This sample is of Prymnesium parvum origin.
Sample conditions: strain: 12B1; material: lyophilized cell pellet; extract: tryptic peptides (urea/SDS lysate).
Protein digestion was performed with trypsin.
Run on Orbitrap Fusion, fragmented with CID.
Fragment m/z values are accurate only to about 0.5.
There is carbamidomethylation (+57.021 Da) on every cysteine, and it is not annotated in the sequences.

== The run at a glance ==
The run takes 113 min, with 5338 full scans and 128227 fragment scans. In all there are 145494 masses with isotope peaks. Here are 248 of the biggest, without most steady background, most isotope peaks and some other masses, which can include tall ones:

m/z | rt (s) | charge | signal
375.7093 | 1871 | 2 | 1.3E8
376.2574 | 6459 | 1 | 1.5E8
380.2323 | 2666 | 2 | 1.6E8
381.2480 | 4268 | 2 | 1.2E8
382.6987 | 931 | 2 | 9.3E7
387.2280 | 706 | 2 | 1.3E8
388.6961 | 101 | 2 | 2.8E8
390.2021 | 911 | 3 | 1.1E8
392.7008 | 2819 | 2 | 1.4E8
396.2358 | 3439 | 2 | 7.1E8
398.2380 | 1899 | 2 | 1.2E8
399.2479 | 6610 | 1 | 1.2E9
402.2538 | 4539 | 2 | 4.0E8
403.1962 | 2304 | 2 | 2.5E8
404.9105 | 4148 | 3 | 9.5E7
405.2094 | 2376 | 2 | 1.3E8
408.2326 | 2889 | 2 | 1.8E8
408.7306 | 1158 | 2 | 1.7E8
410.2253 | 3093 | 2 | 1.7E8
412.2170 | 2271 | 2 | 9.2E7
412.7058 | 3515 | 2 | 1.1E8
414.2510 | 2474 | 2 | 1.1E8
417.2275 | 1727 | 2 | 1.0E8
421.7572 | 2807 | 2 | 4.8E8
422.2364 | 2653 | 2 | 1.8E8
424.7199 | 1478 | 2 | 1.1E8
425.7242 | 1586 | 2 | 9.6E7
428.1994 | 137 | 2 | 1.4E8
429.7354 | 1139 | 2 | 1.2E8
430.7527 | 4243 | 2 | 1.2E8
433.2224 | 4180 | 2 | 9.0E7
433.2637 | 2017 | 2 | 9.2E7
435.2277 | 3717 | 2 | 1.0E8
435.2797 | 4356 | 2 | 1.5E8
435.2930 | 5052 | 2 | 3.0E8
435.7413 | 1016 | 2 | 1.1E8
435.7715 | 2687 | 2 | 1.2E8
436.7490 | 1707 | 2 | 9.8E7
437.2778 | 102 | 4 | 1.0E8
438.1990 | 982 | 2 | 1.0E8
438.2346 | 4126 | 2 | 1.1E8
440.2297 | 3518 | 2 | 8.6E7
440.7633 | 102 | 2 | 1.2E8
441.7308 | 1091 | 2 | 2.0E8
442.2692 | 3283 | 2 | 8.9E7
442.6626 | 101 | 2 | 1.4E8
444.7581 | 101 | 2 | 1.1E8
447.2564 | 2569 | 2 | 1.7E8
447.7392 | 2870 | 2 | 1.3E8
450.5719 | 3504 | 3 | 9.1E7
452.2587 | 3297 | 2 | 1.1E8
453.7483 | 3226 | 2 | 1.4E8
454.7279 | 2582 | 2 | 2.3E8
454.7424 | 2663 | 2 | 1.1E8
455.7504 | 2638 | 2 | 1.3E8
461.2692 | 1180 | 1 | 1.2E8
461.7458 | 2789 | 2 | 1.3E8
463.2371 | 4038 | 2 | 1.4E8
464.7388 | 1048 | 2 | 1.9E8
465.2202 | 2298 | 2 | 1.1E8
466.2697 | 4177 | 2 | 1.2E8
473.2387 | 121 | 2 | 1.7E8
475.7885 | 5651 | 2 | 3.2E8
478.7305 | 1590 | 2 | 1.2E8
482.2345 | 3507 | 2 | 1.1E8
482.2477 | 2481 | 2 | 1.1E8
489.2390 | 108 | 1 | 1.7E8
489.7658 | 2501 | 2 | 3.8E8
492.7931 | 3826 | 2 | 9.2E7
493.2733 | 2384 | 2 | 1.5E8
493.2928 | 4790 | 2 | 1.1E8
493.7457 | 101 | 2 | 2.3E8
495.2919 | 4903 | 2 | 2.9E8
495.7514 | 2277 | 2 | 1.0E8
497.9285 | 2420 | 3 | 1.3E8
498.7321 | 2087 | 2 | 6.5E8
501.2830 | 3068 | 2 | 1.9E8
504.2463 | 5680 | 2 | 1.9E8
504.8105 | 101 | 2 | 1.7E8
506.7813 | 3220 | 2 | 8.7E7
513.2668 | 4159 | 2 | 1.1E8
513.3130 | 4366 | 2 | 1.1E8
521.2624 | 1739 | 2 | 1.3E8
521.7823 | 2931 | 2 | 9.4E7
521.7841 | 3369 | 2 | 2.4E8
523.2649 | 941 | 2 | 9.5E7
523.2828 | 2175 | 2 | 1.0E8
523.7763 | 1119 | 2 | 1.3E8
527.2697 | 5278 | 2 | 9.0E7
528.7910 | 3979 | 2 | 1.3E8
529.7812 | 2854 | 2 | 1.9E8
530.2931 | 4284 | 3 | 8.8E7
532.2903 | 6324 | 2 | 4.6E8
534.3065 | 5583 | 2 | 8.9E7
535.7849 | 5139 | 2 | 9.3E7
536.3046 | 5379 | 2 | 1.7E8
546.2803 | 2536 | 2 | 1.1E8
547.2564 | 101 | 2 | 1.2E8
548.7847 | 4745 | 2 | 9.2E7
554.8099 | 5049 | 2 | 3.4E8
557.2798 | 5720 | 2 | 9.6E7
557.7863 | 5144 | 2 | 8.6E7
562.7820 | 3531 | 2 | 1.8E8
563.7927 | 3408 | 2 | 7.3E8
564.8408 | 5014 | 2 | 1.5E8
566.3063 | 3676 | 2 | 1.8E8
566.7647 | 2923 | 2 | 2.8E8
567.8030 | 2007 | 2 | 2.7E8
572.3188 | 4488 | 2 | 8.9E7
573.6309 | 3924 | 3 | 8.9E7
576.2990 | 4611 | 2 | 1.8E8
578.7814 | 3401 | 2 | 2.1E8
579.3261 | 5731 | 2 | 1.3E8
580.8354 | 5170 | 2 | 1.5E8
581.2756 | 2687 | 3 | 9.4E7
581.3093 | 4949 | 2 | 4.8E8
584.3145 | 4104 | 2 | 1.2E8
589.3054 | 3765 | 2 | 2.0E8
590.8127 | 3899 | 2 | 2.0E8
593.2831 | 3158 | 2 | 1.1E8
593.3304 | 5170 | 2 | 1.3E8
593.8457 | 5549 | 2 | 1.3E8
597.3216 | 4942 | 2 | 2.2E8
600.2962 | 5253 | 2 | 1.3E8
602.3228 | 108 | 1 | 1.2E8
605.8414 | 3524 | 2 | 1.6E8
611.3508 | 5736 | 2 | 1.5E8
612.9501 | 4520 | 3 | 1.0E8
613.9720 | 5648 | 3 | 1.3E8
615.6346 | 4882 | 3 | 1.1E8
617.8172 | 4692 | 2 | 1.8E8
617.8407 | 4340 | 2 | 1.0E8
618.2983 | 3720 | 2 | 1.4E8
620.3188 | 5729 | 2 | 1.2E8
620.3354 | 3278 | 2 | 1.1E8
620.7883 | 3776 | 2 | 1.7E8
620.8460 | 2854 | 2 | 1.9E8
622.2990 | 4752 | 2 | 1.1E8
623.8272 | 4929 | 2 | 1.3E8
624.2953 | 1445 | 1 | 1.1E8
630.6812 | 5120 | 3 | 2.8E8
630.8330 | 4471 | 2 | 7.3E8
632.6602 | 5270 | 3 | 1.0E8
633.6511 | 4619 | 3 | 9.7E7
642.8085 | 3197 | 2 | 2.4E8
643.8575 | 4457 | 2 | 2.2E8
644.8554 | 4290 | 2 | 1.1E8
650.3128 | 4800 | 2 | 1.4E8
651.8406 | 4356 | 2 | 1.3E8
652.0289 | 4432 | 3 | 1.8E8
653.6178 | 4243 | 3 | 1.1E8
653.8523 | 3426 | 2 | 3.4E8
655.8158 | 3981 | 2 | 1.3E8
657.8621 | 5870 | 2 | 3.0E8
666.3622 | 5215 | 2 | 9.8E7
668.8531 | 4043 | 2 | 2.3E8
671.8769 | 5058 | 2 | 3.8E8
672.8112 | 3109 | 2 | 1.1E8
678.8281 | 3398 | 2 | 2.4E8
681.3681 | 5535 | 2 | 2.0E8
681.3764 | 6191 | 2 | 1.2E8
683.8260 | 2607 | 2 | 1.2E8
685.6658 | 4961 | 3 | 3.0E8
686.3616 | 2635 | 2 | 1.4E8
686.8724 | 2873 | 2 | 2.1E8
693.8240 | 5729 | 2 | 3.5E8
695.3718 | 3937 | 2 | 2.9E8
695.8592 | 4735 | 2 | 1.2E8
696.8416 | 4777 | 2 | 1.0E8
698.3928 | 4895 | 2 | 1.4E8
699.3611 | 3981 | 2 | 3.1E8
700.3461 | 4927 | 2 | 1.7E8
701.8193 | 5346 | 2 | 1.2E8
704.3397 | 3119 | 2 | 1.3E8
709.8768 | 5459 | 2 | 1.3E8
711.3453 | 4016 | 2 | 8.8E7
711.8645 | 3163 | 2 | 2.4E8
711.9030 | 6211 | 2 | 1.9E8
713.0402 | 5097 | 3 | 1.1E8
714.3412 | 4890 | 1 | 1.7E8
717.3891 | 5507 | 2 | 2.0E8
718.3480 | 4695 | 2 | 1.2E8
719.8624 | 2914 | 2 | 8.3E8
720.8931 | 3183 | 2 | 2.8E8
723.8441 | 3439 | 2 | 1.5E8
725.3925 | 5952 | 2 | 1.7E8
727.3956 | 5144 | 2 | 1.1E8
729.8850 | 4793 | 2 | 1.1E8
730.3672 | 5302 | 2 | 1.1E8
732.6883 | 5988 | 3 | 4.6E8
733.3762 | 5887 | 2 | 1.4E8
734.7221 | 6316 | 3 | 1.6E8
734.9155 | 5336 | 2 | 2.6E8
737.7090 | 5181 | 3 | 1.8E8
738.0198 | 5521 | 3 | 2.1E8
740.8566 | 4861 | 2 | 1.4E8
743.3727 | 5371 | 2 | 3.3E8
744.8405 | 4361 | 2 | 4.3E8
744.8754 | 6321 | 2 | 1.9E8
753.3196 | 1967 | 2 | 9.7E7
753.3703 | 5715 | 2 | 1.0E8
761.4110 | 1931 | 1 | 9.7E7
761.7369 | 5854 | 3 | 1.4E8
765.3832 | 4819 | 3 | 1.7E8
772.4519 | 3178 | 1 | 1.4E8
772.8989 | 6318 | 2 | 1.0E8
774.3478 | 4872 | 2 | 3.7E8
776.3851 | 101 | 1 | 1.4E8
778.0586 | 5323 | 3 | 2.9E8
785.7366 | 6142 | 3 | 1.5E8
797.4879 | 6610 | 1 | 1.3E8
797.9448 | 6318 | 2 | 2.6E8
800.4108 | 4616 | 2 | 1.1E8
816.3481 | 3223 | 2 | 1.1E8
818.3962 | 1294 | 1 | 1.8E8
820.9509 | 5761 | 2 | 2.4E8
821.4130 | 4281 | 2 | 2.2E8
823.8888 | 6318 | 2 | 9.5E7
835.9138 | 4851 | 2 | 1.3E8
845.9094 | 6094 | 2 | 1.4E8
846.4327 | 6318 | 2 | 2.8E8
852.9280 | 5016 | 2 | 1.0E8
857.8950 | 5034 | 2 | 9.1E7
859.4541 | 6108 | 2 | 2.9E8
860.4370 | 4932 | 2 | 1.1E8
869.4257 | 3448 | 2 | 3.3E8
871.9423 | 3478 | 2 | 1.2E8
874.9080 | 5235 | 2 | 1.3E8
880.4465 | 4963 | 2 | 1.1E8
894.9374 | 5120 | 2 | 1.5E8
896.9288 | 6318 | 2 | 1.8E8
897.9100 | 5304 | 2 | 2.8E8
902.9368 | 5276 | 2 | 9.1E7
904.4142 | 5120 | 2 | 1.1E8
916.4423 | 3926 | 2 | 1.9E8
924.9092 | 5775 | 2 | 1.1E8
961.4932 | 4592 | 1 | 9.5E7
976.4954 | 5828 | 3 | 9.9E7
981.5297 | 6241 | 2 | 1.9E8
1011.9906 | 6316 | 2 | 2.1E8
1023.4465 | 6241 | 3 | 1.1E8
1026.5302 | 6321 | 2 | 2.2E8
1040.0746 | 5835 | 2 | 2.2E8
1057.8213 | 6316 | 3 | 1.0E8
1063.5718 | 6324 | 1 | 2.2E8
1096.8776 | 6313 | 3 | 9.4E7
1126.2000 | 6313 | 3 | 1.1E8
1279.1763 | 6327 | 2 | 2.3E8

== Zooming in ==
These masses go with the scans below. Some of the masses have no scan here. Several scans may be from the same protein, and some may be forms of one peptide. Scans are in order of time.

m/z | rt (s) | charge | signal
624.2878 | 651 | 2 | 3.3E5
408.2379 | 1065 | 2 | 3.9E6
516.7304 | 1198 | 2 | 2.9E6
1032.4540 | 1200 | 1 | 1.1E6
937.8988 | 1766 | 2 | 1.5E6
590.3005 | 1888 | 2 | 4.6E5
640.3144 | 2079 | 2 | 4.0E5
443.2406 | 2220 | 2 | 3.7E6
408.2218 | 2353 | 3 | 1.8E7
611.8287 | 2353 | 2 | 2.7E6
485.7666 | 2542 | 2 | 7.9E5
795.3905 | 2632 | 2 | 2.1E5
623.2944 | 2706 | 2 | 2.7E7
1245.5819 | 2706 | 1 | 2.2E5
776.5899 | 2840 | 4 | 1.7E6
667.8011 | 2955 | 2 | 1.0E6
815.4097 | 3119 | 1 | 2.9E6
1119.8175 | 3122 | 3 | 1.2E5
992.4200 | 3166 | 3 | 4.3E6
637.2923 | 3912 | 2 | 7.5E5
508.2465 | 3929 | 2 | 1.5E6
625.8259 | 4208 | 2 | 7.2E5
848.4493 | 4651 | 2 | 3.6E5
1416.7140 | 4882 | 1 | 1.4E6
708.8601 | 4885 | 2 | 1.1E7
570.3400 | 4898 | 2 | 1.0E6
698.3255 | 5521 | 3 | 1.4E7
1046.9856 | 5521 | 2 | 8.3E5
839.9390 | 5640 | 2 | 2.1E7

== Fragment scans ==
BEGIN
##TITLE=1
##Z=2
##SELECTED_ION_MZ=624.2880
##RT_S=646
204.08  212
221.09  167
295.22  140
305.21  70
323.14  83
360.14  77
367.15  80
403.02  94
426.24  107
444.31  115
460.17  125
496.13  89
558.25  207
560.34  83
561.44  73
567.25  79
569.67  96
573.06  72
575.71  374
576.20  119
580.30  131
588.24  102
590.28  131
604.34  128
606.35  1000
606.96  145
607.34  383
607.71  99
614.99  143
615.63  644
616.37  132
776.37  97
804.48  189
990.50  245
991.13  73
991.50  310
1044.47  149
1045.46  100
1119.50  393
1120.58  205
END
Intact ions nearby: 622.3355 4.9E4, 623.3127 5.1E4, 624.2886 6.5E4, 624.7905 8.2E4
Marked peaks: p-H2O²⁺ 615.63, y11 1119.50, y10 990.50, y2 204.08, y11 isotope 1120.58, y8 804.48, b10 1044.47, y6 604.34, y9²⁺ 460.17, b4 444.31, b4-H2O 426.24, b10 isotope 1045.46, y8²⁺ 403.02, y11²⁺ 560.34, y7²⁺ 367.15
Best hit: KEADAEAEAEGK
Certainty: firm, 99%
Close rivals: none close

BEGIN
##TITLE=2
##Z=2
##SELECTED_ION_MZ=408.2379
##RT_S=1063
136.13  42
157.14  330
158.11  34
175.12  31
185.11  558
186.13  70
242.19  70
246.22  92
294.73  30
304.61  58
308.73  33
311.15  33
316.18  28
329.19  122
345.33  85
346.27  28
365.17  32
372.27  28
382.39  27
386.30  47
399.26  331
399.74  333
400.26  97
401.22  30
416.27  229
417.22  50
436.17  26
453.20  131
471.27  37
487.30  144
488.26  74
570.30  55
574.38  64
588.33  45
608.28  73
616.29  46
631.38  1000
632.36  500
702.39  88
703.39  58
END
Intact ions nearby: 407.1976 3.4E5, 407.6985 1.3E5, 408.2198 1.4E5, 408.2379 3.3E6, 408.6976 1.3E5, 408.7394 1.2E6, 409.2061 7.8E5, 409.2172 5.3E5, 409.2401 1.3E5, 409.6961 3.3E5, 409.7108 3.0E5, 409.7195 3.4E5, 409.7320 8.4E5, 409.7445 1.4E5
Marked peaks: y7 631.38, b2 185.11, y7 isotope 632.36, p-H2O²⁺ 399.26, a2 or y1-H2O 157.14, y4 416.27, y5 487.30, b6-H2O 453.20, b4 329.19, y2 246.22, y8 702.39, y3 345.33, b3 242.19, y6 574.38, b7 570.30, y4 isotope 417.22, b6 471.27, b4-H2O 311.15, y1 175.12, y7²⁺ 316.18, a5 372.27
Best hit: LAGSAAVAR
Certainty: firm, 99%
Close rivals: none close

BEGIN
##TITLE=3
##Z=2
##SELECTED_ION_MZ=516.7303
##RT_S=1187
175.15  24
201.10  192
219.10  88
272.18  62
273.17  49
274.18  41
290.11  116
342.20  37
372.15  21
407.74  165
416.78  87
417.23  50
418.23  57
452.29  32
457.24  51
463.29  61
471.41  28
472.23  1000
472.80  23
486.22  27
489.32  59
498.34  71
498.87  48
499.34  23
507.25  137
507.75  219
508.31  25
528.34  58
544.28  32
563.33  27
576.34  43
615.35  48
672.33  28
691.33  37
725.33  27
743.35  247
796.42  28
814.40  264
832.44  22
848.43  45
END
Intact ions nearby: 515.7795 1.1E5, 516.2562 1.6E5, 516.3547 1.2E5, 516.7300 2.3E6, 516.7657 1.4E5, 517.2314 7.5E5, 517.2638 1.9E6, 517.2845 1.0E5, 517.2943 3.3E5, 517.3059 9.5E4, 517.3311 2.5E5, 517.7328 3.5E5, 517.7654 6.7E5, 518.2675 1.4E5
Marked peaks: b10 814.40, b9 743.35, p-H2O²⁺ 507.75, y2-H2O 201.10, y3 290.11, y2 219.10, y3-H2O 272.18, y6 489.32, y5 418.23, b5 457.24, b7 615.35, y7 576.34, b4 342.20, y8 691.33, b6 544.28, b10-H2O 796.42, b8 672.33, b9-H2O 725.33
Best hit: QAAADSAGAAEA
Certainty: firm, 99%
Close rivals: none close

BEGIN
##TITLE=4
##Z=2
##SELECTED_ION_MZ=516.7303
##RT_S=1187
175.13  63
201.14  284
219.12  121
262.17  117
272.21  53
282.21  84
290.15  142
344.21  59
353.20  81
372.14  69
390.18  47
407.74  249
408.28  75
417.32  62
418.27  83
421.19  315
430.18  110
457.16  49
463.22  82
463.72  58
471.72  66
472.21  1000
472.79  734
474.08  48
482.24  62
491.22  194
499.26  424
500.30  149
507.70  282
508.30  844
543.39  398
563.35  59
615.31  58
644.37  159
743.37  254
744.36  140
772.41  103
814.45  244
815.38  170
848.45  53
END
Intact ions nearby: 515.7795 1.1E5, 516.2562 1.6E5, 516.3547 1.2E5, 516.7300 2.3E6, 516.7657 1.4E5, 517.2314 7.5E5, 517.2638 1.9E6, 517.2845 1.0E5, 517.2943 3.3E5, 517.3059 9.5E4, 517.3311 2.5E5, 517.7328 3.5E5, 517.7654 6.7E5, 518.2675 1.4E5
The same precursor as scan 3 and at about the same time. Recurring here: scan 3's b5, b7, b9, b10, y2, y3 and y5.
Marked peaks: y2-H2O 201.14, p-H2O²⁺ 507.70, b9 743.37, b10 814.45, a8 644.37, y3 290.15, y2 219.12, y5 418.27, y4-NH3 344.21, b7 615.31, y3-H2O 272.21, b5 457.16
Best hit: QAAADSAGAAEA
Certainty: good, 90%
Close rivals: none close

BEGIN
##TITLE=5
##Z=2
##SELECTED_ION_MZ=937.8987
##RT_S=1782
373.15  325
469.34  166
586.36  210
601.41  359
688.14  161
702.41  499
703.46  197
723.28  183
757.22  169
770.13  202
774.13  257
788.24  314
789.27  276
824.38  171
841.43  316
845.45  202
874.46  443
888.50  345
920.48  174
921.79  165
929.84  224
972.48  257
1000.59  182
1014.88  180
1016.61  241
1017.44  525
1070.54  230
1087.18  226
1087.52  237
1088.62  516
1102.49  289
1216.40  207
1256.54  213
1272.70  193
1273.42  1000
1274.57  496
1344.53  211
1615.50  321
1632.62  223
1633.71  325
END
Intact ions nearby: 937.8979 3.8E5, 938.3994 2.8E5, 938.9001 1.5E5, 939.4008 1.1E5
Marked peaks: y7 702.41, y6 601.41, y3 373.15, b9-H2O 841.43, b8 788.24, b11 1102.49, y10 1016.61, y11 1087.52, y11-NH3 1070.54, p-NH3²⁺ 929.84, b13-H2O 1256.54, y7 isotope 703.46, y13 1272.70, y15²⁺ 723.28
Best hit: ADDETAGQAENATGNGEPK
Certainty: good, 90%
Close rivals: none close

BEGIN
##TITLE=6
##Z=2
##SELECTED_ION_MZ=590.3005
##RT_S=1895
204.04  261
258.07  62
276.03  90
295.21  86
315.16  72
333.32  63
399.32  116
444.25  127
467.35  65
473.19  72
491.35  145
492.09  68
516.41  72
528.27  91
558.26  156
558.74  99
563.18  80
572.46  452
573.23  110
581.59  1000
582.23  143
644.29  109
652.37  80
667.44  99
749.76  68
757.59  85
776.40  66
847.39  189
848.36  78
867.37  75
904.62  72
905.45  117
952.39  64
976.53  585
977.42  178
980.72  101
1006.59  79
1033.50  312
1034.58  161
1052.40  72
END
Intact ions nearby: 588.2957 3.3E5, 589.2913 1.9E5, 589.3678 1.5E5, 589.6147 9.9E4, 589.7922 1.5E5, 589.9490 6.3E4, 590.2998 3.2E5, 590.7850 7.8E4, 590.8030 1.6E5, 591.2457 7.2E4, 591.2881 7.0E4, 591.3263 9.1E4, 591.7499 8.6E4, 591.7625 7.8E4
Marked peaks: p-H2O²⁺ 581.59, b8 976.53, b9 1033.50, y2 204.04, b7 847.39, b8 isotope 977.42, b9 isotope 1034.58, b3 399.32, b4 528.27, y6 652.37, y9-NH3 1006.59, b7 isotope 848.36, y3-H2O 315.16, b6 776.40, y3 333.32
Best hit: RIEEFTAEGK
Certainty: firm, 99%
Close rivals: none close

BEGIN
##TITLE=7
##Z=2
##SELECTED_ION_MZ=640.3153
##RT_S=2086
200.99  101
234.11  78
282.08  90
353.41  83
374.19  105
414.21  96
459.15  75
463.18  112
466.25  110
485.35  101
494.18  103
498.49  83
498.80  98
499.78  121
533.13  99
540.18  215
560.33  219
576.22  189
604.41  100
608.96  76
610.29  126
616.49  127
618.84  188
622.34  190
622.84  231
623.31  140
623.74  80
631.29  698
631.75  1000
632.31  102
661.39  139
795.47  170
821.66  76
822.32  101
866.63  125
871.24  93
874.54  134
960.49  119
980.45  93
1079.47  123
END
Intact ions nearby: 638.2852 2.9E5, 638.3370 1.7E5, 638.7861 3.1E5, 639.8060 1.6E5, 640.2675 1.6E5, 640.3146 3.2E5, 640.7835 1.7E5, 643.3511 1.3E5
Marked peaks: p-H2O²⁺ 631.75, y7 795.47, y8 866.63, y10 1079.47, y4 463.18, b5 485.35, b2 200.99, b4 414.21, y9 980.45, b3-H2O 282.08, y2 234.11
Best hit: VTVNANSMTQSK
Certainty: firm, 99%
Close rivals: none close

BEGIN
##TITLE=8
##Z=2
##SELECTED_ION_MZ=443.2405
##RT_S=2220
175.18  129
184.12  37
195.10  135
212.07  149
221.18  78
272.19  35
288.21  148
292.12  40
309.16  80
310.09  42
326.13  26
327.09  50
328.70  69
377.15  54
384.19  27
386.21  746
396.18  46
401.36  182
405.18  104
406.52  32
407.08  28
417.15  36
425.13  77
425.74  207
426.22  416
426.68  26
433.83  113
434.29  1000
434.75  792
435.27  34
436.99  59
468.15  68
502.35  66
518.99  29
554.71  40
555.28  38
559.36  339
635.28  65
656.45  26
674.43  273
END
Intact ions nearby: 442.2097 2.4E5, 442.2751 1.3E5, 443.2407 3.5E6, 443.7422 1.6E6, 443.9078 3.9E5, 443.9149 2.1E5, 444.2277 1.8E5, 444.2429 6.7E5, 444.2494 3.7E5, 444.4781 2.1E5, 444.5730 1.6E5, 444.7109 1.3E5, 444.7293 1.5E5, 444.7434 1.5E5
Marked peaks: p-H2O²⁺ 434.29, y7²⁺ 386.21, y5 559.36, y6 674.43, y3 401.36, b2 212.07, y2 288.21, b2-NH3 195.10, y1 175.18, b3-H2O 309.16, b5-NH3 468.15, y4 502.35, b3 327.09, a2 184.12, b4 384.19, y6-H2O 656.45
Best hit: NPDGTLLR
Certainty: firm, 99%
Close rivals: none close

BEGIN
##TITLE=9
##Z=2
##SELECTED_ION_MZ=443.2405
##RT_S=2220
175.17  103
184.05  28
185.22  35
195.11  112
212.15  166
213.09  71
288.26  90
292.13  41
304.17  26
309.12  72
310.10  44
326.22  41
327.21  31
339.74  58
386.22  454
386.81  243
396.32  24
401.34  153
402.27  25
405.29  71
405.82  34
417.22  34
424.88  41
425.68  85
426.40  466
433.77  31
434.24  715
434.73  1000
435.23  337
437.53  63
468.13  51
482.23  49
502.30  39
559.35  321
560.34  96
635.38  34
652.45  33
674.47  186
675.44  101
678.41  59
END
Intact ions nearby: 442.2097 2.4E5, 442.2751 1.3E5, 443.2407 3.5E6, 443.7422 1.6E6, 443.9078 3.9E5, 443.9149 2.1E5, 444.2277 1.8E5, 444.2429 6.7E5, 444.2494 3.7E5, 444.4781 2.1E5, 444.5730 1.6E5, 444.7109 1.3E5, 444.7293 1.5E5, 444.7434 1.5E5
Same precursor as scan 8 and at about the same time. Recurring here: that scan's b3, y1, y2, y3, y4, y5, y6 and y7²⁺.
Marked peaks: p-H2O²⁺ 434.73, y7²⁺ 386.22, y5 559.35, y6 674.47, b2 212.15, y3 401.34, b2-NH3 195.11, y1 175.17, y6 isotope 675.44, y5 isotope 560.34, y2 288.26, b3-H2O 309.12, b5-NH3 468.13, y4 502.30, b3 327.21, y3 isotope 402.27
Best hit: NPDGTLLR
Certainty: firm, 99%
Close rivals: none close

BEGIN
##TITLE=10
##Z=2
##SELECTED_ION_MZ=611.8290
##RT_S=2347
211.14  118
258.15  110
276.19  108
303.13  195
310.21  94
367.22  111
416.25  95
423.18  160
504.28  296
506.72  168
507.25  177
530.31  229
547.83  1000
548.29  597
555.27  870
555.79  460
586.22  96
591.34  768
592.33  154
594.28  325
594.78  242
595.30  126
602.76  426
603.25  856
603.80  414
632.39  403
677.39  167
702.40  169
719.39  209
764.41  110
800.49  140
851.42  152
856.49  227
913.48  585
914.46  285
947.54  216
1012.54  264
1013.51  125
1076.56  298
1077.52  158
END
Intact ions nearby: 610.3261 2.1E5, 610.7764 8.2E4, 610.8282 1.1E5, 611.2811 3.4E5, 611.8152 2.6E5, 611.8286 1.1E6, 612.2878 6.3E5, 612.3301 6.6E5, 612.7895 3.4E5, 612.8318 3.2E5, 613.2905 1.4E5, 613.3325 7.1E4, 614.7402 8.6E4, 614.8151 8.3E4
Marked peaks: y10²⁺ 555.27, p-H2O²⁺ 603.25, y5 591.34, y8 913.48, b6 632.39, b10 1076.56, b5 504.28, y8 isotope 914.46, y9 1012.54, y7 856.49, b9 947.54, y6 719.39, y9²⁺ 507.25, y6-NH3 702.40, y3 423.18, b10 isotope 1077.52, y5 isotope 592.33, b8 800.49, y9 isotope 1013.51, b2 211.14, b4 367.22, y2-H2O 258.15, y2 276.19, b3 310.21
Best hit: LPVGHQPAFEK
Certainty: firm, 99%
Close rivals: none close

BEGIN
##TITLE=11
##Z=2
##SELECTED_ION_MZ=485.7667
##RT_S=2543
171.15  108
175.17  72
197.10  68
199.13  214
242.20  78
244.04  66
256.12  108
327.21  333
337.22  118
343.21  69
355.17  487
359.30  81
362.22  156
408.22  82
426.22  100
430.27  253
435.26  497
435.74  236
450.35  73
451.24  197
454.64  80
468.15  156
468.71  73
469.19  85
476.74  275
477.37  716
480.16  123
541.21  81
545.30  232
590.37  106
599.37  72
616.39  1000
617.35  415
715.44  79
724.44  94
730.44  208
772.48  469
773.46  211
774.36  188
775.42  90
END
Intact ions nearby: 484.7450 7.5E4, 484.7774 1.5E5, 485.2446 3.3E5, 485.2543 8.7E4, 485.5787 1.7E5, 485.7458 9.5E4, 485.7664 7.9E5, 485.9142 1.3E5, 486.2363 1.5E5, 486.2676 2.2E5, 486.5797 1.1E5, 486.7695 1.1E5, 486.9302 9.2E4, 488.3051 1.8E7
Marked peaks: y6 616.39, y9²⁺ 435.26, b4 355.17, y8 772.48, y6 isotope 617.35, a4 327.21, p-H2O²⁺ 476.74, y4 430.27, y5 545.30, b2 199.13, y8 isotope 773.46, b4-H2O 337.22, b3 256.12, a2 171.15, b5 426.22, b5-H2O 408.22, b6 541.21, y3 359.30, y7 715.44, y6-NH3 599.37, y1 175.17
Best hit: TPGVADAALR
Certainty: firm, 99%
Close rivals: none close

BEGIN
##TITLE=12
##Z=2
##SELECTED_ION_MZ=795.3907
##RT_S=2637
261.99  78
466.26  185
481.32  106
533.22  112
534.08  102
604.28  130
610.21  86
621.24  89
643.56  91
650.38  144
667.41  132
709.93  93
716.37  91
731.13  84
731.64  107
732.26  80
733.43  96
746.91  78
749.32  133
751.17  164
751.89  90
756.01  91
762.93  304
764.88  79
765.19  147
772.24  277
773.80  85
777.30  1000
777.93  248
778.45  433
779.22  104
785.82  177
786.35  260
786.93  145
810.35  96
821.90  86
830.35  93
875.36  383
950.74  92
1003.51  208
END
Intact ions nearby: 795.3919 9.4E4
Marked peaks: y7 778.45, y8 875.36, p-H2O²⁺ 786.35, y10 1003.51, y4 466.26, y6 650.38
Best hit: WQNASGAPQPSPPPR
Certainty: good, 90%
Close rivals: none close

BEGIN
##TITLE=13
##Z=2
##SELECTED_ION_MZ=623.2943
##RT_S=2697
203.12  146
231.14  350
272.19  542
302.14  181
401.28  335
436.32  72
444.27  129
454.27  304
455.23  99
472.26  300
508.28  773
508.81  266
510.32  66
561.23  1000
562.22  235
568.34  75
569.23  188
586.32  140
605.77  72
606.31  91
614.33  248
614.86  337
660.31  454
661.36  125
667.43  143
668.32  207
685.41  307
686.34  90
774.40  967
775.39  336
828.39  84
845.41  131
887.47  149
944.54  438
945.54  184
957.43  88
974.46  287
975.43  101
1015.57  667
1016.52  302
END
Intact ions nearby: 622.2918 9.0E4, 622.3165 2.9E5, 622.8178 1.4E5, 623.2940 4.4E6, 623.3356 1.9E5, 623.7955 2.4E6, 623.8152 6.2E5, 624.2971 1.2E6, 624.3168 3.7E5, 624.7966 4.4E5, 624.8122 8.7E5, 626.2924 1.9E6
Marked peaks: y4 561.23, y6 774.40, y9²⁺ 508.28, y9 1015.57, y2 272.19, y5 660.31, y8 944.54, b2 231.14, y6 isotope 775.39, y3 401.28, b7 685.41, b5-H2O 454.27, y9 isotope 1016.52, b5 472.26, b9 974.46, p-H2O²⁺ 614.33, y4 isotope 562.22, b7-NH3 668.32, b6-NH3 569.23, y8 isotope 945.54, b3 302.14, y7 887.47, a2 203.12, b7-H2O 667.43, b6 586.32, b8 845.41, y7²⁺ or a5 444.27, y5 isotope 661.36, b9 isotope 975.43, b5-H2O isotope 455.23, b7 isotope 686.34, b9-NH3 957.43, b8-NH3 828.39, b6-H2O 568.34
Best hit: TEAGLNVCEPR
Certainty: firm, 99%
Close rivals: none close

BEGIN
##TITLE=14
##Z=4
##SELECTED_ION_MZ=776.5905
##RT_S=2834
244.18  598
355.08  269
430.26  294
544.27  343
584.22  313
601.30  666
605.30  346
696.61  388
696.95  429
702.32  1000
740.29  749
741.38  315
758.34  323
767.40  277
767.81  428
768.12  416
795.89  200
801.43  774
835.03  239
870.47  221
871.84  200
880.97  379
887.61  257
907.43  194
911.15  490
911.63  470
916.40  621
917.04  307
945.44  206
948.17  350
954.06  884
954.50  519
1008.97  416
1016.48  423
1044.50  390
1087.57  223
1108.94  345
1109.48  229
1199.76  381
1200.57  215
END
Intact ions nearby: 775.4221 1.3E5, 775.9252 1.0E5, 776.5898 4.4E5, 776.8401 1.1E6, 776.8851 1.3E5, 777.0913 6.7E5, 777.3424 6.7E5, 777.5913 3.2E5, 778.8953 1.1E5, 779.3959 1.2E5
Against scan 5, the neutral mass is about 1228.55 Da heavier. Shared peaks include that scan's y6, y7, y10 and y11.
Marked peaks: y7 702.32, b24³⁺ 801.43, y6 601.30, b18²⁺ 916.40, y2 244.18, b28³⁺ 911.15, b21³⁺ 696.95, y10 1016.48, b20²⁺ 1008.97, b10 or b21²⁺ 1044.50, b17²⁺ 880.97, b22²⁺ 1108.94, y5 544.27, y4 430.26, y27³⁺ or y9 887.61, b25³⁺ 835.03, y11 1087.57, y9-NH3 870.47, b17-H2O²⁺ 871.84, b18-H2O²⁺ 907.43
Best hit: KEADAEAEAEGKADDETAGQAENATGNGEPK
Certainty: good, 90%
Close rivals: none close

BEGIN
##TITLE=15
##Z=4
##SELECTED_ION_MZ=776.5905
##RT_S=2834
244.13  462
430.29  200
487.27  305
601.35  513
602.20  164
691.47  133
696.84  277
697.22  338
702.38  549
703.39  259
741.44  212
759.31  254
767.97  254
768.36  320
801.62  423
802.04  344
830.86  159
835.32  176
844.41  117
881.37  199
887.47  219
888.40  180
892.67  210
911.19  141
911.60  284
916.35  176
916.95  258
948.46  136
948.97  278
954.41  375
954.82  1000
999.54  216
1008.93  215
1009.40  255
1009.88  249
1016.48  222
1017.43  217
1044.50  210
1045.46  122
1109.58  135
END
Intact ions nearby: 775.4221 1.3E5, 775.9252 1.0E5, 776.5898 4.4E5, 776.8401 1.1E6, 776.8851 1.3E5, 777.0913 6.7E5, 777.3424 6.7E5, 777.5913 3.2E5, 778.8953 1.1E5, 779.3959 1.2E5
Same precursor as scan 14 and at about the same time. Recurring here: that scan's b24³⁺, b25³⁺, b28³⁺, y2, y4, y6, y7 and y10.
Marked peaks: y7 702.38, y6 601.35, y2 244.13, b24³⁺ 801.62, b29³⁺ 954.41, a5 487.27, b21³⁺ 696.84, y7 isotope 703.39, b20²⁺ 1009.40, y10 1016.48, y9 887.47, b10 or b21²⁺ 1044.50, y4 430.29, b17²⁺ 881.37, b25³⁺ 835.32, b18²⁺ 916.35, y6 isotope 602.20, b28³⁺ 911.19, b8 844.41
Best hit: KEADAEAEAEGKADDETAGQAENATGNGEPK
Certainty: good, 90%
Close rivals: none close

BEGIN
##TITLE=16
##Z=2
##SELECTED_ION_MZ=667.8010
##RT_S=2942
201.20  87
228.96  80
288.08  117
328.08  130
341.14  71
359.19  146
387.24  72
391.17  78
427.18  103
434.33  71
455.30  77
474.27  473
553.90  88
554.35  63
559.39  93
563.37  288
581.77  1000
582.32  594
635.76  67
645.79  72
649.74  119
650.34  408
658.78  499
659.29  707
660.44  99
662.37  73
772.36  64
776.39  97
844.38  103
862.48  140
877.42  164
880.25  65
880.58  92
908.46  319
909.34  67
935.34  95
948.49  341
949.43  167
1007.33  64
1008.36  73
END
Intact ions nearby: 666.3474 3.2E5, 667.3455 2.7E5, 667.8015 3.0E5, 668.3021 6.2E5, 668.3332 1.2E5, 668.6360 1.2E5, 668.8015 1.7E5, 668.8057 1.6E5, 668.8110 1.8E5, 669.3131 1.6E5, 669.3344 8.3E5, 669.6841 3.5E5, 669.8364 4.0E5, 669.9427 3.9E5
Marked peaks: p-H2O²⁺ 659.29, y8 948.49, y4 563.37, y8 isotope 949.43, y7 877.42, a4 359.19, b3 288.08, y6 776.39, b6 559.39, y5 662.37, b4 387.24, y3 434.33, b8 772.36
Best hit: DDGVATNVECVR
Certainty: firm, 99%
Close rivals: none close

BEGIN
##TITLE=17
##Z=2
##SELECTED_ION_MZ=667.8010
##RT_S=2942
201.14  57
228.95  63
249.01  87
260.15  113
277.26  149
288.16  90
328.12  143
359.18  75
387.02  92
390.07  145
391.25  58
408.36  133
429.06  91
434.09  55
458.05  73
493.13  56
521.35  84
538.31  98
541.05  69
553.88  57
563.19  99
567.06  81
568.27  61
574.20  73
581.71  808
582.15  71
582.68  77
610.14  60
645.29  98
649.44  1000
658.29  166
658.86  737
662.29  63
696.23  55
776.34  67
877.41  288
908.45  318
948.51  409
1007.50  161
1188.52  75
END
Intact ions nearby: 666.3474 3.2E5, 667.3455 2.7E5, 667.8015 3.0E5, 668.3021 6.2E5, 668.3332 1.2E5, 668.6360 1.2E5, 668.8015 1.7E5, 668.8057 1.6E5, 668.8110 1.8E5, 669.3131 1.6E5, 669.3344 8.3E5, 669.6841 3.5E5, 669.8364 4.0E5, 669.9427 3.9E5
The same precursor as scan 16 and at about the same time. Recurring here: scan 16's b3, b4, y3, y4, y5, y6, y7 and y8.
Marked peaks: p-H2O²⁺ 658.86, y8 948.51, y7 877.41, a3 260.15, y4 563.19, y5-NH3 or a7 645.29, b4 387.02, b3 288.16, a4 359.18, b5 458.05, b6-H2O 541.05, y6 776.34, y5 662.29, y11²⁺ 610.14, y3 434.09
Best hit: DDGVATNVECVR
Certainty: firm, 99%
Close rivals: none close

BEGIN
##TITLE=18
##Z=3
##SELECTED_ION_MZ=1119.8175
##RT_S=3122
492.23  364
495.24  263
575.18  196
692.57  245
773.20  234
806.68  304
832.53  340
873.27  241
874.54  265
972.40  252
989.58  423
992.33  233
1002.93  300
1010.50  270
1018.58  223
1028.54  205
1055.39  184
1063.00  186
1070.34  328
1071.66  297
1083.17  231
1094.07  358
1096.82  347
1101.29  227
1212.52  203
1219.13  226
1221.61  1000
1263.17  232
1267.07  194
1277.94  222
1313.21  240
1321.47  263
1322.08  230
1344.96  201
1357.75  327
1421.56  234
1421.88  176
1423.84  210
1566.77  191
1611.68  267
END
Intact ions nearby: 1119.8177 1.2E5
Marked peaks: y24²⁺ 1221.61, y9²⁺ 492.23, b28-H2O²⁺ 1357.75, y26²⁺ 1321.47, y28²⁺ 1421.56, b11 1101.29, y24-H2O²⁺ 1212.52
Best hit: EADAEAEAEGKADDETAGQAENATGNGEPKEPR
Certainty: tentative, 60%
Close rivals: none close

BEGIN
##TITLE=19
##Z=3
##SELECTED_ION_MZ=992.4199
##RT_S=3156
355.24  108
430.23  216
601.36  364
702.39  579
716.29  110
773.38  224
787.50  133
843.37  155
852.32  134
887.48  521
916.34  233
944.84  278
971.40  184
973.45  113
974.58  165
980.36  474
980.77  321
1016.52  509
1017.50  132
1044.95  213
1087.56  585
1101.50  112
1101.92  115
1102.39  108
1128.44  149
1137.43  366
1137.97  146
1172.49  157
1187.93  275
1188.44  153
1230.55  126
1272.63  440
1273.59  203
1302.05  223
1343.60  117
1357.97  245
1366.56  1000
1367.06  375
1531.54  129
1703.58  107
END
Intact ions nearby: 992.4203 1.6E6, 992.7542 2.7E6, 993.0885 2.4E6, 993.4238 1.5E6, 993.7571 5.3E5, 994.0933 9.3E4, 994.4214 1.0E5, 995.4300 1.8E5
Against scan 14, the neutral mass is about 128.10 Da lighter. Shared peaks include scan 14's y4, y6, y7, y10 and y11. Shifted by that mass, divided by the ion's charge: that scan's b18²⁺ to 852.32 (b17²⁺ here), b20²⁺ to 944.84 (b19²⁺ here), b22²⁺ to 1044.95 (b21²⁺ here).
Marked peaks: b28²⁺ 1366.56, y11 1087.56, y7 702.39, y9 887.48, y10 1016.52, b20²⁺ 980.36, y13 1272.63, b23²⁺ 1137.43, y6 601.36, b19²⁺ 944.84, b24²⁺ 1187.93, b9 916.34, y8 773.38, b27²⁺ 1302.05, y4 430.23, b21²⁺ 1044.95, b20-H2O²⁺ 971.40, b12 1172.49, b17-H2O²⁺ 843.37, b23-H2O²⁺ 1128.44, b17²⁺ 852.32, y16²⁺ or b8 787.50, y10 isotope 1017.50, b15 1531.54, y25²⁺ 1230.55, y14 1343.60, b22²⁺ 1101.92, b10 973.45, b11 1101.50, b7 716.29, y3-H2O 355.24
Best hit: EADAEAEAEGKADDETAGQAENATGNGEPK
Certainty: firm, 99%
Close rivals: none close

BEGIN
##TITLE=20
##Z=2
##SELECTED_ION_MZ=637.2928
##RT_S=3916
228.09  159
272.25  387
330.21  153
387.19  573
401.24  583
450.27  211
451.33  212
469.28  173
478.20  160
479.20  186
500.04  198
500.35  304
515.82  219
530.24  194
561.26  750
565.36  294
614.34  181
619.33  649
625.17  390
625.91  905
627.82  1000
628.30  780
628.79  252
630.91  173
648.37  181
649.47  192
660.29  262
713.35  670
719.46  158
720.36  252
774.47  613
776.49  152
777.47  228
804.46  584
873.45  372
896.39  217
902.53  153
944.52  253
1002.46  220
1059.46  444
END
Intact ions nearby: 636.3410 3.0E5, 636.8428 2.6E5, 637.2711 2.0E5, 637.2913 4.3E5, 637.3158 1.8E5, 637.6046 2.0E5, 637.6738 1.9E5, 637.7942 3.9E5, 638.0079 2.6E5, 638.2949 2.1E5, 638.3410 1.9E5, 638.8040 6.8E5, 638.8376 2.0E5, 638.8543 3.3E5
Relative to scan 13, the neutral mass is about 28.00 Da heavier. Recurring here: that scan's y2, y3, y4, y5, y6 and y8. Moved by the same mass: that scan's b3 to 330.21, b5 to 500.35, b6 to 614.34, b7 to 713.35, b8 to 873.45.
Marked peaks: p-H2O²⁺ 627.82, y4 561.26, b7 713.35, y6 774.47, y3 401.24, b4 387.19, y2 272.25, b8 873.45, b5 500.35, y5 660.29, y8 944.52, b9 1002.46, b6 614.34, b3 330.21
Best hit: [Formyl]-TEAGLNVCEPR
Certainty: good, 90%
Close rivals: none close

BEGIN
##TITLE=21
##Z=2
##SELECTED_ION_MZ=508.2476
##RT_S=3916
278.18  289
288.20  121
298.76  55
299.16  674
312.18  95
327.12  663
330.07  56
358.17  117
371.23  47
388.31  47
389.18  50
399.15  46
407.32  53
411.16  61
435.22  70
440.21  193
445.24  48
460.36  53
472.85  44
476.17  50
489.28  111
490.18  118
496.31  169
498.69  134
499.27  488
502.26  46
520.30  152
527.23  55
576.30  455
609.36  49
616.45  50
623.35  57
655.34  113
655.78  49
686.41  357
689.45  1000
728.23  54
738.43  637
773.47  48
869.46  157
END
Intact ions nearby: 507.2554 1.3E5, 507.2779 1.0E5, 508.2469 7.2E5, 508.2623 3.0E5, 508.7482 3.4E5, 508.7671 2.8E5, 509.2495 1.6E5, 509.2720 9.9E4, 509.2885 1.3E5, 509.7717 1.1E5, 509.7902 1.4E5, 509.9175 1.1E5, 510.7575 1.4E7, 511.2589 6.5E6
Marked peaks: y7 689.45, a2 299.16, b2 327.12, p-H2O²⁺ 499.27, y6 576.30, b3 440.21, b8 869.46, y4 358.17, y5 489.28, b4 527.23
Best hit: YYISMPGGK
Certainty: firm, 99%
Close rivals: none close

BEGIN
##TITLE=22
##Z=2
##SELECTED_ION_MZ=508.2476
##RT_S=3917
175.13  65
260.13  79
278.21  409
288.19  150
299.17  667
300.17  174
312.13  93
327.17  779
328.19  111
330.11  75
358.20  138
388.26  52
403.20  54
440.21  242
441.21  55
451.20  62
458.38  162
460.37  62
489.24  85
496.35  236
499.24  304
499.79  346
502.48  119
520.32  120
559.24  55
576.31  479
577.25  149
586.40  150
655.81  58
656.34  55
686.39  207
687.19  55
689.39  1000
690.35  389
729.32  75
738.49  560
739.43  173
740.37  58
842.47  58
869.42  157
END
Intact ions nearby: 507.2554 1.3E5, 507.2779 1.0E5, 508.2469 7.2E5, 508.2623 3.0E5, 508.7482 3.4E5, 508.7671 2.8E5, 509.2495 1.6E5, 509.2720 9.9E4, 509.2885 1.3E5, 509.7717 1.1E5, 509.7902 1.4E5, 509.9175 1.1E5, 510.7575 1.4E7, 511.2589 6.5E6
Same precursor as scan 21 and at about the same time. Shared peaks include scan 21's b2, b3, b8, y4, y5, y6 and y7.
Marked peaks: y7 689.39, b2 327.17, a2 299.17, y6 576.31, y7 isotope 690.35, p-H2O²⁺ 499.24, b3 440.21, b8 869.42, y6 isotope 577.25, y4 358.20, y5 489.24, b3 isotope 441.21, y6-NH3 559.24
Best hit: YYISMPGGK
Certainty: firm, 98%
Close rivals: none close

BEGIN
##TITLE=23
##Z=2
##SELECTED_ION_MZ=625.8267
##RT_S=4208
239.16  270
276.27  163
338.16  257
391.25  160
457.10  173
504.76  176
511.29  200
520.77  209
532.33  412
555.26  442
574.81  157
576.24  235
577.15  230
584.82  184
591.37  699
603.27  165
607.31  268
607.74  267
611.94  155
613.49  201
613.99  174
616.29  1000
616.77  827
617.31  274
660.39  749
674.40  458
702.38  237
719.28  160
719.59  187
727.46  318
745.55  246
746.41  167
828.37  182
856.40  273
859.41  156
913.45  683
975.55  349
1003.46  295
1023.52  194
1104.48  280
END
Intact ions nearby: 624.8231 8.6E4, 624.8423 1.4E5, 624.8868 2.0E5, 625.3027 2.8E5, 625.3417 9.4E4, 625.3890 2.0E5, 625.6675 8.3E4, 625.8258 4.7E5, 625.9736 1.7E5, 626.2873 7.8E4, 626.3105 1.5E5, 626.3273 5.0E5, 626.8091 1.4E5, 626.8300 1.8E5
Against scan 10, this peptide measures about 28.00 Da heavier. Shared peaks include that scan's y2, y5, y6, y7, y8 and y10²⁺. Moved by the same mass: that scan's b2 to 239.16, b3 to 338.16, b5 to 532.33, b6 to 660.39, b8 to 828.37.
Marked peaks: p-H2O²⁺ 616.77, b6 660.39, y5 591.37, y8 913.45, y10²⁺ 555.26, b5 532.33, b9 975.55, b10 1104.48, y7 856.40, b2 239.16, b3 338.16, y6-NH3 702.38, b8 828.37, y2 276.27, y6 719.28
Best hit: [Formyl]-LPVGHQPAFEK
Certainty: good, 90%
Close rivals: none close

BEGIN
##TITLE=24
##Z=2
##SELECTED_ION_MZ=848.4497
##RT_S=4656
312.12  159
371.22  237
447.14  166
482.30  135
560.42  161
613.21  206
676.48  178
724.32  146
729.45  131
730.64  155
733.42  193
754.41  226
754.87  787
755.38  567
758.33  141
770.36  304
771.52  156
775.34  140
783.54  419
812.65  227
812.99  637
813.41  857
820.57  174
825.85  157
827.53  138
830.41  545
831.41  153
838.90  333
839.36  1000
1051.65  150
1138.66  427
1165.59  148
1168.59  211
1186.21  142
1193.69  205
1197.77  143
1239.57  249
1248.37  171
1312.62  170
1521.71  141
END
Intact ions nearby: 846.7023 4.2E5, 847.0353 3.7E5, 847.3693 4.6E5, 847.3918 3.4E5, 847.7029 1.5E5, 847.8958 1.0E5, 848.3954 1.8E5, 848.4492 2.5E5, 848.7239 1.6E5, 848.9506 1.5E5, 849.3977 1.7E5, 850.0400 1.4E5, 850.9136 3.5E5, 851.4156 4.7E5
Marked peaks: p-H2O²⁺ 839.36, y7 783.54, y13 1239.57, y3 371.22, b9-NH3 754.41, y12 1168.59, y5 613.21, b17 1521.71
Best hit: LASGQAGGEAAGLELPVR
Certainty: tentative, 60%
Close rivals: none close

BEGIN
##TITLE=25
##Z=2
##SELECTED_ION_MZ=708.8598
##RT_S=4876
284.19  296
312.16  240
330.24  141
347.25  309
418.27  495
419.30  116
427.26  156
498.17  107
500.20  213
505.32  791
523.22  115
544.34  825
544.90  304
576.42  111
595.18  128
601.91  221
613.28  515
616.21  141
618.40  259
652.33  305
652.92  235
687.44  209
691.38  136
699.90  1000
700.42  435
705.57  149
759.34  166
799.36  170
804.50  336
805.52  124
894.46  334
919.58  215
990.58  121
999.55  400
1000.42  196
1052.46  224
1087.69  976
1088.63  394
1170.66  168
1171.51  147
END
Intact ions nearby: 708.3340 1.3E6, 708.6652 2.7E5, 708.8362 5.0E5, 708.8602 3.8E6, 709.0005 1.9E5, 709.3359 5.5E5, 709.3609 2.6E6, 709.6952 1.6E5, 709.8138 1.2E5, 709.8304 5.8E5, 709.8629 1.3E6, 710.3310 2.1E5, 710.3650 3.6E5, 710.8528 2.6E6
Marked peaks: p-H2O²⁺ 699.90, y11 1087.69, y11²⁺ 544.34, y5 505.32, b6 613.28, y4 418.27, b10 999.55, y11 isotope 1088.63, y8 804.50, b9-H2O 894.46, y3 347.25, y13²⁺ 652.33, y6 618.40, b3-H2O 312.16, b11-H2O 1052.46, y12²⁺ 601.91, y9 919.58, y7-H2O 687.44, b10 isotope 1000.42, b8 799.36, b4 427.26, y7 705.57, b3 or y3-NH3 330.24, b6-H2O 595.18, y8 isotope 805.52, y10 990.58, y4 isotope 419.30, b5 498.17
Best hit: [Acetyl]-ATDPADVSLSATVK
Certainty: firm, 99%
Close rivals: none close

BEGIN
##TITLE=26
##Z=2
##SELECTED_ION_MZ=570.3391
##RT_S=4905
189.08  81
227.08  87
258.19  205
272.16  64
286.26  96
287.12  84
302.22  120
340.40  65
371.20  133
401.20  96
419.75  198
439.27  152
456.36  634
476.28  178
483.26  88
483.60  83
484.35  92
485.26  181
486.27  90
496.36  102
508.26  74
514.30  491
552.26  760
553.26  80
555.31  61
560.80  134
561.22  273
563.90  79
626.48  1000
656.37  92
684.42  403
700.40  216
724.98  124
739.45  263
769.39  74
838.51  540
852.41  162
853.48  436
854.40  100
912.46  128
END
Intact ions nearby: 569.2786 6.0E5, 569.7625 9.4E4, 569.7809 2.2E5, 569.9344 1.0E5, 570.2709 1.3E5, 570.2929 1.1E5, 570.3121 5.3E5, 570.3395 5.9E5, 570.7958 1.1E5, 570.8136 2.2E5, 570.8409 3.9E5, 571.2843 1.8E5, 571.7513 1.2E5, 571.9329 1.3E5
Marked peaks: y6 626.48, y4 456.36, b5 514.30, b7 684.42, p-H2O²⁺ 561.22, y7 739.45, y9²⁺ 485.26, b9 852.41, y4-NH3 439.27, b5-H2O 496.36, b4 401.20, a7 656.37, b3 272.16
Best hit: AVTEIGLPAIR
Certainty: firm, 99%
Close rivals: none close

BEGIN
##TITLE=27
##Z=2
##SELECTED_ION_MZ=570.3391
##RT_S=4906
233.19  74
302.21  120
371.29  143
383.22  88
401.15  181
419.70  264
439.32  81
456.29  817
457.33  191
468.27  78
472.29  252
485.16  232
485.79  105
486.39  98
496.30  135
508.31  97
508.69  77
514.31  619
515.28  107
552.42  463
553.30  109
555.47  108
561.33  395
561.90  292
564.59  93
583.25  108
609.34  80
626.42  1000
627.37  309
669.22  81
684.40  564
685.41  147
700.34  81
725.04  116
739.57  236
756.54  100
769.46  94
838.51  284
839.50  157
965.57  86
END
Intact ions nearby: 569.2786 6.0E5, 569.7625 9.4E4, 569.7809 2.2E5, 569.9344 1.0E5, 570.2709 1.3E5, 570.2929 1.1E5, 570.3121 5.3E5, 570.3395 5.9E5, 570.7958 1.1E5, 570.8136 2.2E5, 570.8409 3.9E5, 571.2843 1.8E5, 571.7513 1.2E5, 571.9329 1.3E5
The same precursor as scan 26 and at about the same time. Shared peaks include scan 26's b4, b5, b7, y4, y6 and y7.
Marked peaks: y6 626.42, y4 456.29, b5 514.31, b7 684.40, p-H2O²⁺ 561.33, y6 isotope 627.37, y7 739.57, y4 isotope 457.33, b4 401.15, b7 isotope 685.41, b5-H2O 496.30, b5 isotope 515.28, b4-H2O 383.22, b10 965.57, y4-NH3 439.32, y6-NH3 609.34
Best hit: AVTEIGLPAIR
Certainty: firm, 99%
Close rivals: none close

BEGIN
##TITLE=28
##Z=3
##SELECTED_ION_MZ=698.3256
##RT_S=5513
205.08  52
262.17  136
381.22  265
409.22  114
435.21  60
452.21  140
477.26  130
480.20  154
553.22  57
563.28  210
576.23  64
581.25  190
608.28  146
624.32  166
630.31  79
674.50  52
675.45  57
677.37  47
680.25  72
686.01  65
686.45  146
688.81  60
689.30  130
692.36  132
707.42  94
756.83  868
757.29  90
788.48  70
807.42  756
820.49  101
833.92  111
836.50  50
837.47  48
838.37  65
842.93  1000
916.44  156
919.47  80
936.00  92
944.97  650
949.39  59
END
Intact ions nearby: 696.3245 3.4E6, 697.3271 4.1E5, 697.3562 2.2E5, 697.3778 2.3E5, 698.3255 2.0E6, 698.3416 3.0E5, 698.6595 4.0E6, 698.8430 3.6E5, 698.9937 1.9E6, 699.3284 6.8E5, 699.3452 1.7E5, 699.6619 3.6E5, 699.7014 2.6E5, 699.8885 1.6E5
Marked peaks: y15²⁺ 842.93, y13²⁺ 756.83, b8 or y14²⁺ 807.42, y17²⁺ 944.97, a4 381.22, b6-H2O 563.28, b6 581.25, y16²⁺ 916.44, b5 480.20, y5 686.45, b3 262.17, p-H2O³⁺ 692.36, b4 409.22, y15-H2O²⁺ 833.92, y17-H2O²⁺ 936.00, b2 205.08
Best hit: GFGFATPEEGGEDIFVHQR
Certainty: good, 90%
Close rivals: none close

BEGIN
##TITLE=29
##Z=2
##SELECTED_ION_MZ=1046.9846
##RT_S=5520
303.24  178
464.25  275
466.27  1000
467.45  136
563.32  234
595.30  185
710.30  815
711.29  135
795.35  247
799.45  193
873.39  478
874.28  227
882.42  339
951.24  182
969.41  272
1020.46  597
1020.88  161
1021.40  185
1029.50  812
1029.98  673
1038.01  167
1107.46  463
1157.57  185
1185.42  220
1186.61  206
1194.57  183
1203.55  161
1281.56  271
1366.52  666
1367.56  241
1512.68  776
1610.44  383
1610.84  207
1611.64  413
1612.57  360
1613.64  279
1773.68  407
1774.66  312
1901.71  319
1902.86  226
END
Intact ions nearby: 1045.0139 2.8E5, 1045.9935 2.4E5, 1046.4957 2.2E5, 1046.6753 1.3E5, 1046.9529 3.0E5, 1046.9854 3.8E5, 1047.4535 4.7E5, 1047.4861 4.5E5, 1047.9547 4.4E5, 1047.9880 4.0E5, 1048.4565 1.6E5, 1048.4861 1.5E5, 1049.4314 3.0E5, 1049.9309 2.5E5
Marked peaks: y13 1512.68, b6-H2O 563.32, y6 799.45, y10 1157.57, y2 303.24, p-H2O²⁺ 1038.01
Best hit: GFGFATPEEGGEDIFVHQR
Certainty: good, 90%
Close rivals: none close

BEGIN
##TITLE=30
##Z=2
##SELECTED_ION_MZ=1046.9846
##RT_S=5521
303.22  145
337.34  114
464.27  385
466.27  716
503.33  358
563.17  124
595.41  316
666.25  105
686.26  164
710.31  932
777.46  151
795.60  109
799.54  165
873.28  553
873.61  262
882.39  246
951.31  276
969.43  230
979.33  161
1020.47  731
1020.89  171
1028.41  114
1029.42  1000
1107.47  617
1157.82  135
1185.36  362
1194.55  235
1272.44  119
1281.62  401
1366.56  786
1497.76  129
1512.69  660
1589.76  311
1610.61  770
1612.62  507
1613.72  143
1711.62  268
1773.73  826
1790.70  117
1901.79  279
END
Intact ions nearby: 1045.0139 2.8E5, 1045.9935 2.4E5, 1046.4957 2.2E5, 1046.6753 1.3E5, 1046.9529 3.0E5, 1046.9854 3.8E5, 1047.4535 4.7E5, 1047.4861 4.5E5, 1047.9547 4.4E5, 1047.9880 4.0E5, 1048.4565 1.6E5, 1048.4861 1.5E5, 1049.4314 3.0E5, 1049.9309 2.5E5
The same precursor as scan 29 and at about the same time. Shared peaks include scan 29's y2, y6, y10 and y13.
Marked peaks: y13 1512.69, b18-NH3 1901.79, y6 799.54, y5 686.26, y2 303.22, y10 1157.82, b6-H2O 563.17, b17 1790.70
Best hit: GFGFATPEEGGEDIFVHQR
Certainty: good, 90%
Close rivals: none close

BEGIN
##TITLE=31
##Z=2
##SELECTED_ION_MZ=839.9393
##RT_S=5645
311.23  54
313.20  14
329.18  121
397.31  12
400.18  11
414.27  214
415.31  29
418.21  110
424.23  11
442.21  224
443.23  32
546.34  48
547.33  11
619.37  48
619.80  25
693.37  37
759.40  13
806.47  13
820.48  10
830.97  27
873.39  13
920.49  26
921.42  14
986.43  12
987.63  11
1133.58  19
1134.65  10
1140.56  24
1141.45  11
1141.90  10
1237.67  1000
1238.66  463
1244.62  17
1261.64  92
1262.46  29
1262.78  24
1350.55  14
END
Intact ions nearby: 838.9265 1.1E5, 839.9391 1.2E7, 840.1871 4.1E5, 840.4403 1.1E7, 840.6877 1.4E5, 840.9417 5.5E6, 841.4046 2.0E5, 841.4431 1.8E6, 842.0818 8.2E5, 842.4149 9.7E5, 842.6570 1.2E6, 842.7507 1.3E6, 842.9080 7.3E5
Marked peaks: y12 1237.67, y12 isotope 1238.66, b4 442.21, a4 414.27, b3 329.18, y4 418.21, b12 1261.64, b3-H2O 311.23, y6 546.34, y12²⁺ 619.37, y7 693.37, b4 isotope 443.23, b12 isotope 1262.46, p-H2O²⁺ 830.97, y9 920.49, y11 1140.56, b10 1133.58, b12-NH3 1244.62, y9 isotope 921.42, b7 759.40, b8 873.39, b4-H2O 424.23, y11 isotope 1141.45, y6 isotope 547.33, b10 isotope 1134.65
Best hit: ITNIPGYNLFGAPSSK
Certainty: firm, 99%
Close rivals: none close

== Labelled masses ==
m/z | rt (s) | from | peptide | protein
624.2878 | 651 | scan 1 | KEADAEAEAEGK | CSD domain-containing protein (A0AB34K7L4)
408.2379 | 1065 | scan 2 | LAGSAAVAR | GUN4-like domain-containing protein (A0AB34K149)
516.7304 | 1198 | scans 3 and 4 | QAAADSAGAAEA | CSD domain-containing protein (A0AB34K7L4)
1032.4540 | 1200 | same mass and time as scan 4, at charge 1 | QAAADSAGAAEA | CSD domain-containing protein (A0AB34K7L4)
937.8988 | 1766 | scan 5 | ADDETAGQAENATGNGEPK | CSD domain-containing protein (A0AB34K7L4)
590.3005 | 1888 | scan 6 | RIEEFTAEGK | C2 domain-containing protein (A0AB34IZQ8)
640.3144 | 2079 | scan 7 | VTVNANSMTQSK | Apple domain-containing protein (A0AB34K958)
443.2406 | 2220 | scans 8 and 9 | NPDGTLLR | GUN4-like domain-containing protein (A0AB34K149)
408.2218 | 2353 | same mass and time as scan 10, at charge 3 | LPVGHQPAFEK | CSD domain-containing protein (A0AB34K7L4)
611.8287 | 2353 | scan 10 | LPVGHQPAFEK | CSD domain-containing protein (A0AB34K7L4)
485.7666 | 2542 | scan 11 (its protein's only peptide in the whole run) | TPGVADAALR | Isochorismatase-like domain-containing protein (A0AB34K753) (rests on one peptide)
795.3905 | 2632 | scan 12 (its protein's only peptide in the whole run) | WQNASGAPQPSPPPR | PH domain-containing protein (A0AB34JJQ1) (rests on one peptide)
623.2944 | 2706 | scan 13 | TEAGLNVCEPR | ShKT domain-containing protein (A0AB34JXV7)
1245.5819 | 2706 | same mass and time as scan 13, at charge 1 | TEAGLNVCEPR | ShKT domain-containing protein (A0AB34JXV7)
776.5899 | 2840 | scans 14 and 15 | KEADAEAEAEGKADDETAGQAENATGNGEPK | CSD domain-containing protein (A0AB34K7L4)
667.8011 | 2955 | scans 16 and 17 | DDGVATNVECVR | C2 domain-containing protein (A0AB34IZQ8)
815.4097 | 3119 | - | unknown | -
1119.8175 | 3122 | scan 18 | EADAEAEAEGKADDETAGQAENATGNGEPKEPR (uncertain) | CSD domain-containing protein (A0AB34K7L4), if the peptide is right
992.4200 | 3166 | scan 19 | EADAEAEAEGKADDETAGQAENATGNGEPK | CSD domain-containing protein (A0AB34K7L4)
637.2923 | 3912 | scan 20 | [Formyl]-TEAGLNVCEPR | ShKT domain-containing protein (A0AB34JXV7)
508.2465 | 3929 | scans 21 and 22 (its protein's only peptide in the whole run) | YYISMPGGK | Deltamethrin resistance protein prag01 domain-containing protein (A0AB34IR41) (rests on one peptide)
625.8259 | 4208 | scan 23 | [Formyl]-LPVGHQPAFEK | CSD domain-containing protein (A0AB34K7L4)
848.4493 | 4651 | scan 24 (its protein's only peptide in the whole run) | LASGQAGGEAAGLELPVR (uncertain) | Saposin B-type domain-containing protein (A0AB34JCL8), if the peptide is right (rests on one peptide)
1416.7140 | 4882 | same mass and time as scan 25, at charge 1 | [Acetyl]-ATDPADVSLSATVK | CSD domain-containing protein (A0AB34K7L4)
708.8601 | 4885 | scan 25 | [Acetyl]-ATDPADVSLSATVK | CSD domain-containing protein (A0AB34K7L4)
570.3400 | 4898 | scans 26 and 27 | AVTEIGLPAIR | C2 domain-containing protein (A0AB34IZQ8)
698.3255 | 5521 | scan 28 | GFGFATPEEGGEDIFVHQR | CSD domain-containing protein (A0AB34K7L4)
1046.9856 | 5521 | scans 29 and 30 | GFGFATPEEGGEDIFVHQR | CSD domain-containing protein (A0AB34K7L4)
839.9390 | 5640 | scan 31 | ITNIPGYNLFGAPSSK | Uncharacterized protein (A0AB34K9F6)

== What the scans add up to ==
- Scans 1, 3, 4, 5, 10, 14, 15, 19, 23, 25, 28, 29 and 30: 8 peptides of CSD domain-containing protein (AB1Y20_000256, A0AB34K7L4). These scans cover residues 2-15, 22-40, 75-85, 95-125 and 174-185 of its 185 residues. Scan 18 may belong here too.
- Scans 2, 8 and 9: 2 peptides of GUN4-like domain-containing protein (AB1Y20_009317, A0AB34K149). These scans cover residues 79-87 and 147-154 of its 205 residues.
- Scans 6, 16, 17, 26 and 27: 3 peptides of C2 domain-containing protein (AB1Y20_006933, A0AB34IZQ8). These scans cover residues 355-365, 496-505 and 607-618 of its 671 residues.